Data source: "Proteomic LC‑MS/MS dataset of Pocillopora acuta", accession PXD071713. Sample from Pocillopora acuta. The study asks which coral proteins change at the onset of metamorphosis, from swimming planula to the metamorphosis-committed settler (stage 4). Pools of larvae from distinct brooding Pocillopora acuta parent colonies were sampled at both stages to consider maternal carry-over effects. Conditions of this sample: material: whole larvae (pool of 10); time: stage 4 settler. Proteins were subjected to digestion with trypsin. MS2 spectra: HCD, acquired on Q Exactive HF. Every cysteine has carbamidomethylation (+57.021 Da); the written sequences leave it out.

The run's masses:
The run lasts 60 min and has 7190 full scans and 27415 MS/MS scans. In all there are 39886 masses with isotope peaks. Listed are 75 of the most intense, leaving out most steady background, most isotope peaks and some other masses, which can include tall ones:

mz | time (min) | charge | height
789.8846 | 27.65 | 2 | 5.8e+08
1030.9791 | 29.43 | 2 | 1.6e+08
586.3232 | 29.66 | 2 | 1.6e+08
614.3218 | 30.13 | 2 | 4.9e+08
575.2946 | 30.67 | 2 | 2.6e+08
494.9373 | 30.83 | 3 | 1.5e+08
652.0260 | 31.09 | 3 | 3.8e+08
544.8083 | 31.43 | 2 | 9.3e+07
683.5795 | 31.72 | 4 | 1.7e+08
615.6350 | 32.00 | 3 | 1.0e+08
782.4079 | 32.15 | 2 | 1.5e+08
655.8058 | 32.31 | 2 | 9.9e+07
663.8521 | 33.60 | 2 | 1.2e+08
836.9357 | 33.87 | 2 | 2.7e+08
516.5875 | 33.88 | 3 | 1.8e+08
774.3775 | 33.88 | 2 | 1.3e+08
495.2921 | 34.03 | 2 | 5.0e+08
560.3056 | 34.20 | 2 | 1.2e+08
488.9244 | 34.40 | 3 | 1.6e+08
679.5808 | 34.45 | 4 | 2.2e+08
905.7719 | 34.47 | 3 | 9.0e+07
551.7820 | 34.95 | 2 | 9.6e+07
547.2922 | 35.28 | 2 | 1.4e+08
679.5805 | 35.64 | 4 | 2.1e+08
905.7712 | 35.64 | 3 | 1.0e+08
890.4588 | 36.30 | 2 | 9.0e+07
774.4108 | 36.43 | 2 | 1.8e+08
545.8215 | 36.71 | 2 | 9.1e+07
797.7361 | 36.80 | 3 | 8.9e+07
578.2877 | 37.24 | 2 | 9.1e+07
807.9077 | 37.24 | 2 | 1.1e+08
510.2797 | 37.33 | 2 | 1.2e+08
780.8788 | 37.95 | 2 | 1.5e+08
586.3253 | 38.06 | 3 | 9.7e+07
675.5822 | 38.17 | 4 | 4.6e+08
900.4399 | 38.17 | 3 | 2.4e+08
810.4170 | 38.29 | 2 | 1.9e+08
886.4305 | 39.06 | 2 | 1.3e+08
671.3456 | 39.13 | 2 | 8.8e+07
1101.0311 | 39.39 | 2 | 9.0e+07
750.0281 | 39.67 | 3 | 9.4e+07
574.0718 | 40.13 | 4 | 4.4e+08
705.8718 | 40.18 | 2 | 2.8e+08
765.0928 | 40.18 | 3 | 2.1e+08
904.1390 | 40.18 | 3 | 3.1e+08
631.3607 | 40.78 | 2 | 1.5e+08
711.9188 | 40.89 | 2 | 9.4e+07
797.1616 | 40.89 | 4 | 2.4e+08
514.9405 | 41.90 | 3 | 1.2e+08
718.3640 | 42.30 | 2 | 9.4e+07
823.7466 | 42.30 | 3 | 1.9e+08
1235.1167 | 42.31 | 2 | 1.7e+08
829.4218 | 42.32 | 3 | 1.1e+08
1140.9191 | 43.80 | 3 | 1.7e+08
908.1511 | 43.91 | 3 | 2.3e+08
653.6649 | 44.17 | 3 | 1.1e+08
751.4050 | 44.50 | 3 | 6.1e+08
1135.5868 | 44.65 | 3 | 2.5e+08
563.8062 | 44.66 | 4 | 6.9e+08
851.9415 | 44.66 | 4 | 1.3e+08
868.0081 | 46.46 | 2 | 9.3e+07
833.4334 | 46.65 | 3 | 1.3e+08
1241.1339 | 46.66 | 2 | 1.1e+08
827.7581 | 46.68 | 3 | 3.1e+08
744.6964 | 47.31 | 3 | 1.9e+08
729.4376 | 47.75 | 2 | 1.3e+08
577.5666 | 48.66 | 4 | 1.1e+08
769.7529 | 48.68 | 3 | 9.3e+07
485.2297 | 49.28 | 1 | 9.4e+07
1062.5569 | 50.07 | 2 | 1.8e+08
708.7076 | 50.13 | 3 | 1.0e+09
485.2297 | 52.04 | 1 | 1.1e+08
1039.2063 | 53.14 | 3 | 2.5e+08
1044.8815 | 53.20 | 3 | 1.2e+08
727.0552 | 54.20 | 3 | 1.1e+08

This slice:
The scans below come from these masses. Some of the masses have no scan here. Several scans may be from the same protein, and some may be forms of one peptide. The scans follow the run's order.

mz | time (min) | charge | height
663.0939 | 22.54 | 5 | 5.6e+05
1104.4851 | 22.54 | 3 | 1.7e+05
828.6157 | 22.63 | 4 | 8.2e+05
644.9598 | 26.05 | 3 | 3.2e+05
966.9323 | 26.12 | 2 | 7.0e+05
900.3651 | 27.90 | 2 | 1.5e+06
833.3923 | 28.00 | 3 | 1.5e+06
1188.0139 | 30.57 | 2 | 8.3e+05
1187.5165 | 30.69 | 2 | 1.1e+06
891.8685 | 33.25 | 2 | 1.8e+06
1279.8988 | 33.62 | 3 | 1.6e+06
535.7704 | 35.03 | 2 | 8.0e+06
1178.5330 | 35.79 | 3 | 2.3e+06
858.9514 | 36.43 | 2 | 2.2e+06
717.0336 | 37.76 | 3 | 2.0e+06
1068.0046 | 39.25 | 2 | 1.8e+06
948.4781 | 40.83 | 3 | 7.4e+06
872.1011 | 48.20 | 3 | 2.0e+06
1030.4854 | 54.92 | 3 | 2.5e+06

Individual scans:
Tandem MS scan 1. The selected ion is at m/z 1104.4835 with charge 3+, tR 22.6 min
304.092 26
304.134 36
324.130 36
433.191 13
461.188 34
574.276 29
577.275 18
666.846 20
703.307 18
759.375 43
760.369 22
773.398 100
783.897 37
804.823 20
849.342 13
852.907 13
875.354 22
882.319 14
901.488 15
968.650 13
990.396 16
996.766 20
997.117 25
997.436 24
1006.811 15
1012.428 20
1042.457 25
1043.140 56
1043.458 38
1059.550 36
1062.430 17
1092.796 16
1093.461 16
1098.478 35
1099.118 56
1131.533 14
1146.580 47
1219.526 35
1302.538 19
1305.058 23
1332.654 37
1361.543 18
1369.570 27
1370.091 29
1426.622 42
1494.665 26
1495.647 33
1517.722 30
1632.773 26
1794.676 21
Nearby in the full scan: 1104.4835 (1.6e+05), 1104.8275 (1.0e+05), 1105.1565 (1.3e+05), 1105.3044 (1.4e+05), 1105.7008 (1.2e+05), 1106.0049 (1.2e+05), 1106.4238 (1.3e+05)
Assigned peaks: {"577.275": "y4", "773.398": "y6", "901.488": "y7", "1059.550": "y9", "1146.580": "y10", "1332.654": "y11", "666.846": "y11++", "759.375": "y13++", "1632.773": "y14", "1305.058": "y23++", "1369.570": "y24++", "1494.665": "y26++", "1042.457": "y27+++", "324.130": "b3", "461.188": "b4", "574.276": "b5", "703.307": "b6", "875.354": "b8", "804.823": "b14++", "1794.676": "b16", "990.396": "b18++", "1302.538": "b12-H2O", "1495.647": "b27-H2O++", "433.191": "a4", "1098.478": "prec-H2O+++"}
Rank 1: ADHHLEGDESQTCQADGQWSGTKPVCLER (confidence 0.99)

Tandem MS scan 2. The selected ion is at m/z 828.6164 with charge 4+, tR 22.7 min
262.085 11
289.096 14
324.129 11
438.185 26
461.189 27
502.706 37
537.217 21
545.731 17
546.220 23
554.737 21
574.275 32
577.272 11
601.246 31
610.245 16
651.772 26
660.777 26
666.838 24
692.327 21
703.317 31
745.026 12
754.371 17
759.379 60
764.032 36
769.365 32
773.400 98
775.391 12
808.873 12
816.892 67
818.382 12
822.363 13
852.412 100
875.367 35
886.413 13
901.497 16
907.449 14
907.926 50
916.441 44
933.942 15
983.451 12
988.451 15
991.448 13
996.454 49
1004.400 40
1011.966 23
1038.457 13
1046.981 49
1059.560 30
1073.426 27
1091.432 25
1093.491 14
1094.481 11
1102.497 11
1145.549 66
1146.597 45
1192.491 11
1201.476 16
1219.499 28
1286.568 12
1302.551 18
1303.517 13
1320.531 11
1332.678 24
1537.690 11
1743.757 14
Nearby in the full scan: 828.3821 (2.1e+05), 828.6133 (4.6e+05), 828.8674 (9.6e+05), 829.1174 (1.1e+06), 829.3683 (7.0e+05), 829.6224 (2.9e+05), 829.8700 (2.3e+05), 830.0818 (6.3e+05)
The same neutral mass as scan 1, at another charge and at about the same time. Shared peaks include that scan's y4, y6, y7, y9, y10, y11, y11++ and y13++.
Assigned peaks: {"577.272": "y4", "773.400": "y6", "901.497": "y7", "1059.560": "y9", "1146.597": "y10", "1332.678": "y11", "666.838": "y11++", "759.379": "y13++", "816.892": "y14++", "852.412": "y15++", "916.441": "y16++", "996.454": "y17++", "1046.981": "y18++", "324.129": "b3", "461.189": "b4", "574.275": "b5", "703.317": "b6", "875.367": "b8", "438.185": "b8++", "1004.400": "b9", "502.706": "b9++", "1091.432": "b10", "546.220": "b10++", "1219.499": "b11", "610.245": "b11++", "1320.531": "b12", "660.777": "b12++", "907.449": "y16-H2O++", "907.926": "y16-NH3++", "1038.457": "y18-NH3++", "1102.497": "y19-NH3++", "1073.426": "b10-H2O", "537.217": "b10-H2O++", "1201.476": "b11-H2O", "601.246": "b11-H2O++", "1302.551": "b12-H2O", "1303.517": "b12-NH3", "651.772": "b12-H2O++", "262.085": "TC internal", "289.096": "CQ internal"}
Rank 1: ADHHLEGDESQTCQADGQWSGTKPVCLER (confidence 0.99)

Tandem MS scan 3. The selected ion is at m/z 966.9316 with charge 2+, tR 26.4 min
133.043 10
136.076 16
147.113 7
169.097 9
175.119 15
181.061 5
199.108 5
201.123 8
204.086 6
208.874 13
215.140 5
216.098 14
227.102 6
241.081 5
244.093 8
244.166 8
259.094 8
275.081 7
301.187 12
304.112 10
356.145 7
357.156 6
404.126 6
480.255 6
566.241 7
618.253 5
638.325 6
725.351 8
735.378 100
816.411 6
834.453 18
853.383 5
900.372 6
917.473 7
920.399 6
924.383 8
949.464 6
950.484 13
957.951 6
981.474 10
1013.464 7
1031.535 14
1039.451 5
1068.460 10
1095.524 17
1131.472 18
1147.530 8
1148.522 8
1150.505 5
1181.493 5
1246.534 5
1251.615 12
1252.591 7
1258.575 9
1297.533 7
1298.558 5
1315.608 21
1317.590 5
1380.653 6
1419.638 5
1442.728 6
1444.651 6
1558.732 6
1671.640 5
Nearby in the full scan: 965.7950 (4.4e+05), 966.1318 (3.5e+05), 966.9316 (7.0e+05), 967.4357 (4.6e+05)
Assigned peaks: {"175.119": "y1", "480.255": "y4", "638.325": "y6", "735.378": "y7", "834.453": "y8", "981.474": "y9", "1095.524": "y10", "1315.608": "y12", "1444.651": "y13", "215.140": "b2", "618.253": "b5", "1251.615": "y12-CH4SO", "1380.653": "y13-CH4SO", "357.156": "b3-H2O", "404.126": "CNE internal", "133.043": "immonium C(cam)", "136.076": "immonium Y"}
Rank 1: ITCNEGYNM[Oxidation]VPASSAFR (confidence 0.99)

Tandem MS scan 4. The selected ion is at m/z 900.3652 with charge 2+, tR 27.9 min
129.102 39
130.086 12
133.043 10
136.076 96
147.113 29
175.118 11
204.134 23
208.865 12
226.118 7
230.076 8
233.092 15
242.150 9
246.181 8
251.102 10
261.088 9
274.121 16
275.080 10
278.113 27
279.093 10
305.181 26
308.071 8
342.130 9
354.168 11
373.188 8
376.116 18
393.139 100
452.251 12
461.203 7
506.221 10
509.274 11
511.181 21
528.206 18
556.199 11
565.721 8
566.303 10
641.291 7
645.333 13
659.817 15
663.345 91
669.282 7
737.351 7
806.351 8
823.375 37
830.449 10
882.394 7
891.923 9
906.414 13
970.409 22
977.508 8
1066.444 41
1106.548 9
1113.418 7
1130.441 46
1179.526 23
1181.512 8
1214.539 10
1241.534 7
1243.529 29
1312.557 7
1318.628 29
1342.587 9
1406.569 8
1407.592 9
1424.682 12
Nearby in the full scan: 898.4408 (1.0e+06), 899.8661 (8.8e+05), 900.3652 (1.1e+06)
Assigned peaks: {"147.113": "y1", "204.134": "y2", "305.181": "y3", "452.251": "y4", "509.274": "y5", "663.345": "y7", "823.375": "y8", "970.409": "y9", "1130.441": "y10", "565.721": "y10++", "1243.529": "y11", "278.113": "b2", "393.139": "b3", "556.199": "b4", "669.282": "b5", "129.102": "y1-H2O", "130.086": "y1-NH3", "645.333": "y7-H2O", "806.351": "y8-NH3", "906.414": "y9-CH4SO", "1066.444": "y10-CH4SO", "1113.418": "y10-NH3", "1179.526": "y11-CH4SO", "1342.587": "y12-CH4SO", "261.088": "b2-NH3", "376.116": "b3-NH3", "528.206": "a4", "641.291": "a5", "230.076": "ND internal", "274.121": "LC internal", "308.071": "CM[Oxidation] internal", "506.221": "NDYL internal", "133.043": "immonium C(cam)", "136.076": "immonium Y"}
Rank 1: YNDYLCM[Oxidation]CPGGFTGK at M+1 (confidence 0.99)

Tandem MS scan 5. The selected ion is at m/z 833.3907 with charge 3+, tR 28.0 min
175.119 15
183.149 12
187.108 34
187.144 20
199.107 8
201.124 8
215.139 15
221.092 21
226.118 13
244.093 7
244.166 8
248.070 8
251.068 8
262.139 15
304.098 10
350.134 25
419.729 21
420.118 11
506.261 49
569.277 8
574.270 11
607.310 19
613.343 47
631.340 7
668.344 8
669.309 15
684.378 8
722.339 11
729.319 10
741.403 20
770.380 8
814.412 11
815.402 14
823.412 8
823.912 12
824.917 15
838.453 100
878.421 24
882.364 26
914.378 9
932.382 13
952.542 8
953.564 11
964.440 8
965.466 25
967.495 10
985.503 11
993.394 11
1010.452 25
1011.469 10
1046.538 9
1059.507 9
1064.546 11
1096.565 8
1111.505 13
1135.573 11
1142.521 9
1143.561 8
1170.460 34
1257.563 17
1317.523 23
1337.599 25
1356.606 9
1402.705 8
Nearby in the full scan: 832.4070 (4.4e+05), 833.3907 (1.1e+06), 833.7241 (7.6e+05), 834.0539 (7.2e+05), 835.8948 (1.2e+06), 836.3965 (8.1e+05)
Assigned peaks: {"175.119": "y1", "613.343": "y6", "684.378": "y7", "741.403": "y8", "838.453": "y9", "419.729": "y9++", "1257.563": "y13", "574.270": "b5", "932.382": "b8", "1142.521": "b10", "914.378": "b8-H2O", "226.118": "PGA internal", "420.118": "SCGD internal", "569.277": "PTCPI internal", "668.344": "PTCPIV internal"}
Rank 1: WTGTQPTCPIVSCGDPGAPANGVR (confidence 0.90)

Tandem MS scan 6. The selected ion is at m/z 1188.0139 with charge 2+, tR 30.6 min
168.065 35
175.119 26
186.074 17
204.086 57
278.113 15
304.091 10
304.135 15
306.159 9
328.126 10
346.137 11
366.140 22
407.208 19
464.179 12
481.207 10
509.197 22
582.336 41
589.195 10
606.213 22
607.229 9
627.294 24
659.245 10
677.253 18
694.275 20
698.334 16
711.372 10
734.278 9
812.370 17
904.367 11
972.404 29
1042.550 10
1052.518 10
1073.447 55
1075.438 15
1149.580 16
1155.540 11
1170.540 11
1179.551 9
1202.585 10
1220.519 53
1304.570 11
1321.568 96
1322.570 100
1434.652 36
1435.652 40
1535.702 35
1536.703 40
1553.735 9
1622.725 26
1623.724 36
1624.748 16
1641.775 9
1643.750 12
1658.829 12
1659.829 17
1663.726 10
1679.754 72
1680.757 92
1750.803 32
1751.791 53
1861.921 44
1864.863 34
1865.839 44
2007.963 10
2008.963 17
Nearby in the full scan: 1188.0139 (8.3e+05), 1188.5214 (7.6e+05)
Assigned peaks: {"175.119": "y1", "306.159": "y2", "407.208": "y3", "627.294": "y5", "698.334": "y6", "812.370": "y7", "972.404": "y8", "1073.447": "y9", "1220.519": "y10", "1321.568": "y11", "1434.652": "y12", "1535.702": "y13", "1622.725": "y14", "1679.754": "y15", "1750.803": "y16", "1864.863": "y17", "346.137": "b4", "509.197": "b5", "694.275": "b7", "328.126": "b4-H2O", "606.213": "b6-NH3", "677.253": "b7-NH3", "734.278": "b8-NH3", "481.207": "a5", "278.113": "NY internal", "1322.570": "y11 isotope", "1435.652": "y12 isotope", "1536.703": "y13 isotope", "1623.724": "y14 isotope", "1680.757": "y15 isotope"}
Rank 1: SGSNYNAGSTITFTCNAGYTMR at M+2 (confidence 0.95); SGSNYN[Deamidated]AGSTITFTCNAGYTMR at M+1 (confidence 0.05)
The extra dalton could be deamidation or an isotope peak.

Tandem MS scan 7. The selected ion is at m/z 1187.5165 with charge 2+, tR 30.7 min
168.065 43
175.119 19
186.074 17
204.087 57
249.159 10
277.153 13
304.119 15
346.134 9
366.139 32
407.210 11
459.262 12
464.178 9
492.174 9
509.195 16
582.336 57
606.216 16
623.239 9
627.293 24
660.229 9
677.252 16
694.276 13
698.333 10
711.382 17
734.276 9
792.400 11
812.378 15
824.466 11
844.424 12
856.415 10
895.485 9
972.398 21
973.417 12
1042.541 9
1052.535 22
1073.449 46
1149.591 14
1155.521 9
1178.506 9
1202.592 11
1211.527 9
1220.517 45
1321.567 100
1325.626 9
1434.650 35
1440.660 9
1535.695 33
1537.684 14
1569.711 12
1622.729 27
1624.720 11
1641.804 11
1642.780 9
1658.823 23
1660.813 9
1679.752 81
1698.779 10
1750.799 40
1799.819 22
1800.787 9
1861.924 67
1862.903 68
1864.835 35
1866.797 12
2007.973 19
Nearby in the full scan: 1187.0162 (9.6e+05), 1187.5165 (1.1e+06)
Assigned peaks: {"175.119": "y1", "407.210": "y3", "627.293": "y5", "698.333": "y6", "812.378": "y7", "972.398": "y8", "1073.449": "y9", "1220.517": "y10", "1321.567": "y11", "1434.650": "y12", "1535.695": "y13", "1622.729": "y14", "1679.752": "y15", "1750.799": "y16", "1864.835": "y17", "346.134": "b4", "509.195": "b5", "623.239": "b6", "694.276": "b7", "492.174": "b5-NH3", "606.216": "b6-NH3", "677.252": "b7-NH3", "734.276": "b8-NH3", "1178.506": "prec-NH3++"}
Rank 1: SGSNYNAGSTITFTCNAGYTMR at M+1 (confidence 0.99)

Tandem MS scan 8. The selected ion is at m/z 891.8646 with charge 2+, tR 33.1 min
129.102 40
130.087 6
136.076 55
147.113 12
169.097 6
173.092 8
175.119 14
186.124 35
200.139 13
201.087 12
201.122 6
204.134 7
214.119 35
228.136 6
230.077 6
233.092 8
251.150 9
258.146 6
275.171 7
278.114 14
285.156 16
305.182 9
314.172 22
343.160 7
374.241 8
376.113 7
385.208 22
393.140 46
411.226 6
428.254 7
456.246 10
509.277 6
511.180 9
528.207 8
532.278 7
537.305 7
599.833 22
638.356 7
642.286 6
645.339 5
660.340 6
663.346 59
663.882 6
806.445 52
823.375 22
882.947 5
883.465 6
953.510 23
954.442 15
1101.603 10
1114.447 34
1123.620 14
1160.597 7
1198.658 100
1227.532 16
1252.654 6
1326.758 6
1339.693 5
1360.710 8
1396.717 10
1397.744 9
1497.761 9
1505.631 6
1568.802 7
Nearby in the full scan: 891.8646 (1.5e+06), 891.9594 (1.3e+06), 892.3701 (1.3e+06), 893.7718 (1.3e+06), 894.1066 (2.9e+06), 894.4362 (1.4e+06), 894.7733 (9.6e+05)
Assigned peaks: {"147.113": "y1", "204.134": "y2", "305.182": "y3", "509.277": "y5", "663.346": "y7", "823.375": "y8", "1114.447": "y10", "1227.532": "y11", "1505.631": "y13", "278.114": "b2", "393.140": "b3", "129.102": "y1-H2O", "130.087": "y1-NH3", "186.124": "y2-H2O", "645.339": "y7-H2O", "376.113": "b3-NH3", "136.076": "immonium Y"}
Rank 1: YNDYLCMCPGGFTGK (confidence 0.99)
Another precursor seems to contribute: NVATGSEGLFPATYVQK, 2+, precursor 891.45. Ions: b2 214.119, y2 275.171, b3 285.156, y3 374.241, y4 537.305, y7 806.445, y8 953.510, y10 1123.620, y11 1252.654, y12 1339.693, y13 1396.717, y14 1497.761, y15 1568.802

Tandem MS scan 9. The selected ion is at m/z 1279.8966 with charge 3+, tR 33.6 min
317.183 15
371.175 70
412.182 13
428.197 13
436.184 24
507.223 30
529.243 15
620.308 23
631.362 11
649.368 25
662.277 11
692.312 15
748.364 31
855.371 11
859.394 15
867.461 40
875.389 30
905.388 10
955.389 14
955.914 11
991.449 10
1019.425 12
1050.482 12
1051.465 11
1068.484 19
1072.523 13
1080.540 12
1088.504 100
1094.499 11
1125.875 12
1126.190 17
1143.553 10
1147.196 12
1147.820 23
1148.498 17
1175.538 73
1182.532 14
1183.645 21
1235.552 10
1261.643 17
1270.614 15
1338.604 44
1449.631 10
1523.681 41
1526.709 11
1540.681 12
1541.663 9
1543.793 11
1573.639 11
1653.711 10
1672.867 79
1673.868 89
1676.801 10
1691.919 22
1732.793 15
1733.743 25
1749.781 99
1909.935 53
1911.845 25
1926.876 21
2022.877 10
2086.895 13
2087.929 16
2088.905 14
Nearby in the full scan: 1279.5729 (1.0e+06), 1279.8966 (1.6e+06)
Assigned peaks: {"436.184": "y3", "507.223": "y4", "620.308": "y5", "748.364": "y7", "991.449": "y9", "1088.504": "y10", "1175.538": "y11", "1338.604": "y12", "1523.681": "y14", "1749.781": "y16", "875.389": "y16++", "2022.877": "y18", "1148.498": "y20++", "371.175": "b3", "428.197": "b4", "529.243": "b5", "692.312": "b6", "855.371": "b7", "1068.484": "b9", "1182.532": "b10", "1540.681": "b13", "1926.876": "b16", "2086.895": "b17", "859.394": "y8-H2O", "1449.631": "y13-NH3", "1050.482": "b9-H2O", "1051.465": "b9-NH3", "412.182": "PEGQ internal", "662.277": "PEGQYS internal"}
Rank 1: CPIGTYYNVNKDDCLLCPEGQYSPNEGALACEK at M+2 (confidence 0.98)

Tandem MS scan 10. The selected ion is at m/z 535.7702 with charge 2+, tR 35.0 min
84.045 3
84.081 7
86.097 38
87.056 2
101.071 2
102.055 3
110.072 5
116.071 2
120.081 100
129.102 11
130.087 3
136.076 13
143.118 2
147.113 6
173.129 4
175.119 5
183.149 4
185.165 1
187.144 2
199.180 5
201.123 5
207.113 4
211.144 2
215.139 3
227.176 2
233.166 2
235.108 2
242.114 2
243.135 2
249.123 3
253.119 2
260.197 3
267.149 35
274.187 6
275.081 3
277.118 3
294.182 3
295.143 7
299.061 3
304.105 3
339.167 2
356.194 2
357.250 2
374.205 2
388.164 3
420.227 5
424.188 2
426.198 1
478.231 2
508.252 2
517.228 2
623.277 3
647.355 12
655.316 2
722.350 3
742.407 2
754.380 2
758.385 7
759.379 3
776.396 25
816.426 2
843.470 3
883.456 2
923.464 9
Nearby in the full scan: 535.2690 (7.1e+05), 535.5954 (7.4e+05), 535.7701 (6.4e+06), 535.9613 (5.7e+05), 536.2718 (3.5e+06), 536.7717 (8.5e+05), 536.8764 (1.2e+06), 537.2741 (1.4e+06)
Assigned peaks: {"147.113": "y1", "260.197": "y2", "420.227": "y3", "647.355": "y5", "776.396": "y6", "923.464": "y7", "295.143": "b2", "424.188": "b3", "129.102": "y1-H2O", "130.087": "y1-NH3", "758.385": "y6-H2O", "267.149": "a2", "215.139": "EL-CO internal", "243.135": "EL internal", "249.123": "FE-CO internal", "275.081": "NC internal", "277.118": "FE internal", "388.164": "LNC internal", "84.045": "immonium E-H2O", "84.081": "immonium K-NH3", "86.097": "immonium L/I", "87.056": "immonium N", "102.055": "immonium E", "120.081": "immonium F"}
Rank 1: FFELNCLK (confidence 0.99)

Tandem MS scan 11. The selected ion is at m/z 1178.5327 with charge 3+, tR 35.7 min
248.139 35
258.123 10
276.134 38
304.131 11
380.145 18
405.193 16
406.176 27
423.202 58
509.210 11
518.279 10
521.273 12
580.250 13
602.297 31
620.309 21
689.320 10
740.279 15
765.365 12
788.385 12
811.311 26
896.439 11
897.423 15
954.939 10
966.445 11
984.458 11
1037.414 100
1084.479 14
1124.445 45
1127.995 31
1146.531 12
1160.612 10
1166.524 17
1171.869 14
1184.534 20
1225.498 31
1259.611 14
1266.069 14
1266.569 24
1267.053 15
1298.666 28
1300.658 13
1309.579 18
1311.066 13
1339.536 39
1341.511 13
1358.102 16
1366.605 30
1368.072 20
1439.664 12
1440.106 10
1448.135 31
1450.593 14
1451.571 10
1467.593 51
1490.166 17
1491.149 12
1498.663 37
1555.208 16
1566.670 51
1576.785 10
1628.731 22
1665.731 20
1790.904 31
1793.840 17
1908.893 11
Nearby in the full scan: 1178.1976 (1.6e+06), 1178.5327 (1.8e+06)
Assigned peaks: {"509.210": "y4", "580.250": "y5", "740.279": "y6", "811.311": "y7", "1037.414": "y9", "1124.445": "y10", "1225.498": "y11", "1339.536": "y12", "1467.593": "y13", "1566.670": "y14", "1665.731": "y15", "1793.840": "y16", "897.423": "y16++", "954.939": "y17++", "1084.479": "y20++", "1127.995": "y21++", "1184.534": "y22++", "1266.069": "y23++", "1309.579": "y24++", "1366.605": "y25++", "1448.135": "y26++", "1498.663": "y27++", "1555.208": "y28++", "1628.731": "y29++", "276.134": "b2", "423.202": "b3", "1450.593": "y13-NH3", "1358.102": "y25-NH3++", "1490.166": "y27-NH3++", "258.123": "b2-H2O", "405.193": "b3-H2O", "406.176": "b3-NH3", "518.279": "b4-H2O", "620.309": "b5-NH3", "896.439": "b7-H2O", "984.458": "b8-NH3", "1146.531": "b9-H2O", "1259.611": "b10-H2O", "248.139": "a2", "1171.869": "prec-H2O+++", "1266.569": "y23++ isotope"}
Rank 1: QFFLTYNSYISGSDDKVVQNTSPEACASSCR at M+2 (confidence 0.99)

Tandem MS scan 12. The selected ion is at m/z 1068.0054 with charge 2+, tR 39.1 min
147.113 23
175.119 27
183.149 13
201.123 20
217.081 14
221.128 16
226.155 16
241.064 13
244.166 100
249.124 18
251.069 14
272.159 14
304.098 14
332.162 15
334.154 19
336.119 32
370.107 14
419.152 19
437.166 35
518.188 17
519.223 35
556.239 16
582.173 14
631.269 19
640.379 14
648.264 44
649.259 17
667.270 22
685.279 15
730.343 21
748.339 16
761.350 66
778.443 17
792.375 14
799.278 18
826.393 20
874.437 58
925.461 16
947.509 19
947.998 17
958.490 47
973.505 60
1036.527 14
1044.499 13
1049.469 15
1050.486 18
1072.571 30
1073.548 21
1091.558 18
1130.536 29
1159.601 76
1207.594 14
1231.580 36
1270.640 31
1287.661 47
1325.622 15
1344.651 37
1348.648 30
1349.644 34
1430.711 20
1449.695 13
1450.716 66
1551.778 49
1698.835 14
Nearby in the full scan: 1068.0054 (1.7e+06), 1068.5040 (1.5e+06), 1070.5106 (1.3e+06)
Assigned peaks: {"147.113": "y1", "244.166": "y2", "519.223": "y4", "648.264": "y5", "761.350": "y6", "874.437": "y7", "973.505": "y8", "1072.571": "y9", "1159.601": "y10", "1287.661": "y11", "1450.716": "y12", "1551.778": "y13", "1698.835": "y14", "336.119": "b3", "437.166": "b4", "685.279": "b6", "226.155": "y2-H2O", "1270.640": "y11-NH3", "419.152": "b4-H2O", "667.270": "b6-H2O", "217.081": "DT internal", "221.128": "TF-CO internal", "249.124": "TF internal", "518.188": "LECD internal"}
Rank 1: YGDTFTYQSVVILECDPK (confidence 0.99)

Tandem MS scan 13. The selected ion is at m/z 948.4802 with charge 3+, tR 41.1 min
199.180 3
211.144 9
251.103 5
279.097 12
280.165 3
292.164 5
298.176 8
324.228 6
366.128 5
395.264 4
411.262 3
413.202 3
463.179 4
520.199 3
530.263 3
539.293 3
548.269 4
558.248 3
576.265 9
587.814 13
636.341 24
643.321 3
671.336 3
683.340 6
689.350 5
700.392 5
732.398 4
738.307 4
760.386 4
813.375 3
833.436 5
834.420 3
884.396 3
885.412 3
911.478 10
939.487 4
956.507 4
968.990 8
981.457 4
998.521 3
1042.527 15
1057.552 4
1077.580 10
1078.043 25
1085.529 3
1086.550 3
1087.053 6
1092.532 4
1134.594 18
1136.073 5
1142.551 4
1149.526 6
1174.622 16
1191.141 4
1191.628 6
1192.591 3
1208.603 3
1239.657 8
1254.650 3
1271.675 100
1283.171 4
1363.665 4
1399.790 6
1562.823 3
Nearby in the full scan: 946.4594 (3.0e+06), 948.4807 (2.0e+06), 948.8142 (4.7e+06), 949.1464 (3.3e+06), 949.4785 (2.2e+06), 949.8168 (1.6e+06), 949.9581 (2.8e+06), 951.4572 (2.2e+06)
Assigned peaks: {"732.398": "y7", "833.436": "y8", "1077.580": "y10", "539.293": "y10++", "1174.622": "y11", "587.814": "y11++", "1271.675": "y12", "636.341": "y12++", "1399.790": "y13", "700.392": "y13++", "1562.823": "y14", "911.478": "y17++", "968.990": "y18++", "1042.527": "y19++", "1078.043": "y20++", "1134.594": "y21++", "1191.141": "y22++", "1239.657": "y23++", "1283.171": "y24++", "279.097": "b2", "366.128": "b3", "463.179": "b4", "576.265": "b5", "689.350": "b6", "760.386": "b7", "1254.650": "y12-NH3", "558.248": "b5-H2O", "671.336": "b6-H2O", "251.103": "a2", "548.269": "a5", "211.144": "PI internal", "280.165": "SPI-H2O internal", "292.164": "YK internal", "298.176": "SPI internal", "324.228": "PII internal", "395.264": "PIIA internal", "411.262": "SPII internal", "413.202": "DSPI internal", "530.263": "PPFTS internal"}
Rank 1: YDSPIIAFDGTTYKPPPFTSSGNVLR (confidence 0.99)

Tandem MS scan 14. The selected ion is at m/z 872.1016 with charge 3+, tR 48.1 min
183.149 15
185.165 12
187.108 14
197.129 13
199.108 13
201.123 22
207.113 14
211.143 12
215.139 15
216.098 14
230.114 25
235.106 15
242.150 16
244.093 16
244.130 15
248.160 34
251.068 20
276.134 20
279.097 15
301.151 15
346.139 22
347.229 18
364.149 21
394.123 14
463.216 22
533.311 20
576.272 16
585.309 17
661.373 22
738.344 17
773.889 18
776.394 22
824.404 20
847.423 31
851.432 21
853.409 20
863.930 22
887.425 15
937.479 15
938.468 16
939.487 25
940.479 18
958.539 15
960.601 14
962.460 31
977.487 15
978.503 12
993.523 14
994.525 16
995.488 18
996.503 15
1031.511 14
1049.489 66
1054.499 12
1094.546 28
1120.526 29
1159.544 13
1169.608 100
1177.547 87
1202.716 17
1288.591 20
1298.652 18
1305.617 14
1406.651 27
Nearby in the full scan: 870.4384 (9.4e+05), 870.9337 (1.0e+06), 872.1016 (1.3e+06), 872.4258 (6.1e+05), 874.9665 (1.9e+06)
Assigned peaks: {"248.160": "y2", "347.229": "y3", "533.311": "y4", "661.373": "y5", "776.394": "y6", "847.423": "y7", "962.460": "y8", "1049.489": "y9", "1120.526": "y10", "1177.547": "y11", "1305.617": "y12", "1406.651": "y13", "235.106": "b2", "364.149": "b3", "463.216": "b4", "738.344": "b6", "851.432": "b7", "938.468": "b8", "995.488": "b9", "1094.546": "b10", "1159.544": "y11-H2O", "1288.591": "y12-NH3", "346.139": "b3-H2O", "977.487": "b9-H2O", "207.113": "a2", "197.129": "IT-H2O internal", "201.123": "IS internal", "215.139": "IT internal", "216.098": "GAS internal", "230.114": "TQ internal", "242.150": "QI internal", "244.093": "DQ internal", "244.130": "SGV internal", "276.134": "FQ internal"}
Rank 1: FSEVFQISGVITQGASDADQWVTK at M+1 (confidence 0.99)

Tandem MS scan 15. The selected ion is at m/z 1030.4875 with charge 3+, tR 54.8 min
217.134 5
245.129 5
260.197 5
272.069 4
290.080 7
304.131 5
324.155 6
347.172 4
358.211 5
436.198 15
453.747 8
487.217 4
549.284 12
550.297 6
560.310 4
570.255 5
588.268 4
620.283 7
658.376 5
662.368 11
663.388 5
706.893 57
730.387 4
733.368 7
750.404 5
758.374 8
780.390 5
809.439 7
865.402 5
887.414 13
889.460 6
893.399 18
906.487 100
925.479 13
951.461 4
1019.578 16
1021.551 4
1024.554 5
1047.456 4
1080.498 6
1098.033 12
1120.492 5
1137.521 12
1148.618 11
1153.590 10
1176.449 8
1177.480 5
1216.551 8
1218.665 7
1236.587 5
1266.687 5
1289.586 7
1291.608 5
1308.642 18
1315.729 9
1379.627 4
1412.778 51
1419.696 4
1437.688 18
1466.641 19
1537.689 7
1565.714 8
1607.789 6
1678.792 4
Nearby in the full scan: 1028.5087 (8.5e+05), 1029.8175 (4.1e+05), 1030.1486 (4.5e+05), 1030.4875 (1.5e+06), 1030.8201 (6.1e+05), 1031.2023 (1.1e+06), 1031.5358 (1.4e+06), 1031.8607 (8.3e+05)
Assigned peaks: {"436.198": "y3", "549.284": "y4", "662.368": "y5", "809.439": "y6", "906.487": "y7", "453.747": "y7++", "1019.578": "y8", "1148.618": "y9", "1308.642": "y10", "1437.688": "y11", "1607.789": "y13", "1098.033": "y18++", "620.283": "b6", "733.368": "b7", "893.399": "b8", "1216.551": "b11", "1379.627": "b12", "1537.689": "b14", "889.460": "y7-NH3", "1291.608": "y10-NH3", "1419.696": "y11-H2O", "865.402": "a8", "217.134": "PF-CO internal", "245.129": "PF internal", "272.069": "EC-H2O internal", "290.080": "EC internal", "324.155": "PPE internal", "347.172": "GAFA internal", "358.211": "LPF internal", "487.217": "PPEY internal", "588.268": "PPEYT internal"}
Rank 1: IGAFACLCPPEYTGIECELPFLLCTR at M+2 (confidence 0.99)

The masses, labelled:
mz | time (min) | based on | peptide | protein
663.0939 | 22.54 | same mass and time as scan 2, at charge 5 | ADHHLEGDESQTCQADGQWSGTKPVCLER | Sushi, von Willebrand factor type A, EGF and pentraxin domain-containing protein 1 (A0A3M6T8D1)
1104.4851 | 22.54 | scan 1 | ADHHLEGDESQTCQADGQWSGTKPVCLER | Sushi, von Willebrand factor type A, EGF and pentraxin domain-containing protein 1 (A0A3M6T8D1)
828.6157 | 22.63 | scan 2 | ADHHLEGDESQTCQADGQWSGTKPVCLER | Sushi, von Willebrand factor type A, EGF and pentraxin domain-containing protein 1 (A0A3M6T8D1)
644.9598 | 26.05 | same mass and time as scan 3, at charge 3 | ITCNEGYNM[Oxidation]VPASSAFR | Sushi, von Willebrand factor type A, EGF and pentraxin domain-containing protein 1 (A0A3M6T8D1)
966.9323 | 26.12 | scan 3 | ITCNEGYNM[Oxidation]VPASSAFR | Sushi, von Willebrand factor type A, EGF and pentraxin domain-containing protein 1 (A0A3M6T8D1)
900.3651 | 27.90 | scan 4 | YNDYLCM[Oxidation]CPGGFTGK at M+1 | Sushi, von Willebrand factor type A, EGF and pentraxin domain-containing protein 1 (A0A3M6T8D1)
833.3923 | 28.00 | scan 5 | WTGTQPTCPIVSCGDPGAPANGVR | Sushi, von Willebrand factor type A, EGF and pentraxin domain-containing protein 1 (A0A3M6T8D1)
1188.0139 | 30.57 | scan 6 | SGSNYNAGSTITFTCNAGYTMR at M+2 | Sushi, von Willebrand factor type A, EGF and pentraxin domain-containing protein 1 (A0A3M6T8D1)
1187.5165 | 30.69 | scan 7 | SGSNYNAGSTITFTCNAGYTMR at M+1 | Sushi, von Willebrand factor type A, EGF and pentraxin domain-containing protein 1 (A0A3M6T8D1)
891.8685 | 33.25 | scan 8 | YNDYLCMCPGGFTGK | Sushi, von Willebrand factor type A, EGF and pentraxin domain-containing protein 1 (A0A3M6T8D1)
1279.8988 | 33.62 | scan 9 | CPIGTYYNVNKDDCLLCPEGQYSPNEGALACEK at M+2 | Sushi, von Willebrand factor type A, EGF and pentraxin domain-containing protein 1 (A0A3M6T8D1)
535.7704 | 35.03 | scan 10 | FFELNCLK | Sushi, von Willebrand factor type A, EGF and pentraxin domain-containing protein 1 (A0A3M6T8D1)
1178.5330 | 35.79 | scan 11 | QFFLTYNSYISGSDDKVVQNTSPEACASSCR at M+2 | Sushi, von Willebrand factor type A, EGF and pentraxin domain-containing protein 1 (A0A3M6T8D1)
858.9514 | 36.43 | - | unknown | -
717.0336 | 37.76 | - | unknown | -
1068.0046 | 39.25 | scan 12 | YGDTFTYQSVVILECDPK | Sushi, von Willebrand factor type A, EGF and pentraxin domain-containing protein 1 (A0A3M6T8D1)
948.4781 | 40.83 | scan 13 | YDSPIIAFDGTTYKPPPFTSSGNVLR | Sushi, von Willebrand factor type A, EGF and pentraxin domain-containing protein 1 (A0A3M6T8D1)
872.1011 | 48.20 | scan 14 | FSEVFQISGVITQGASDADQWVTK at M+1 | Sushi, von Willebrand factor type A, EGF and pentraxin domain-containing protein 1 (A0A3M6T8D1)
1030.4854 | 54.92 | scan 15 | IGAFACLCPPEYTGIECELPFLLCTR at M+2 | Sushi, von Willebrand factor type A, EGF and pentraxin domain-containing protein 1 (A0A3M6T8D1)

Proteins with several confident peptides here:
- Scans 1, 2, 3, 4, 5, 6, 7, 8, 9, 10, 11, 12, 13, 14 and 15: 12 peptides of Sushi, von Willebrand factor type A, EGF and pentraxin domain-containing protein 1 (pdam_00004327, A0A3M6T8D1, Pocillopora damicornis). These scans cover residues 951-983, 1168-1193, 1554-1584, 1623-1630, 1695-1718, 1808-1822, 1842-1863, 2155-2171, 2224-2252, 2300-2341 and 2432-2457 of its 2585 residues.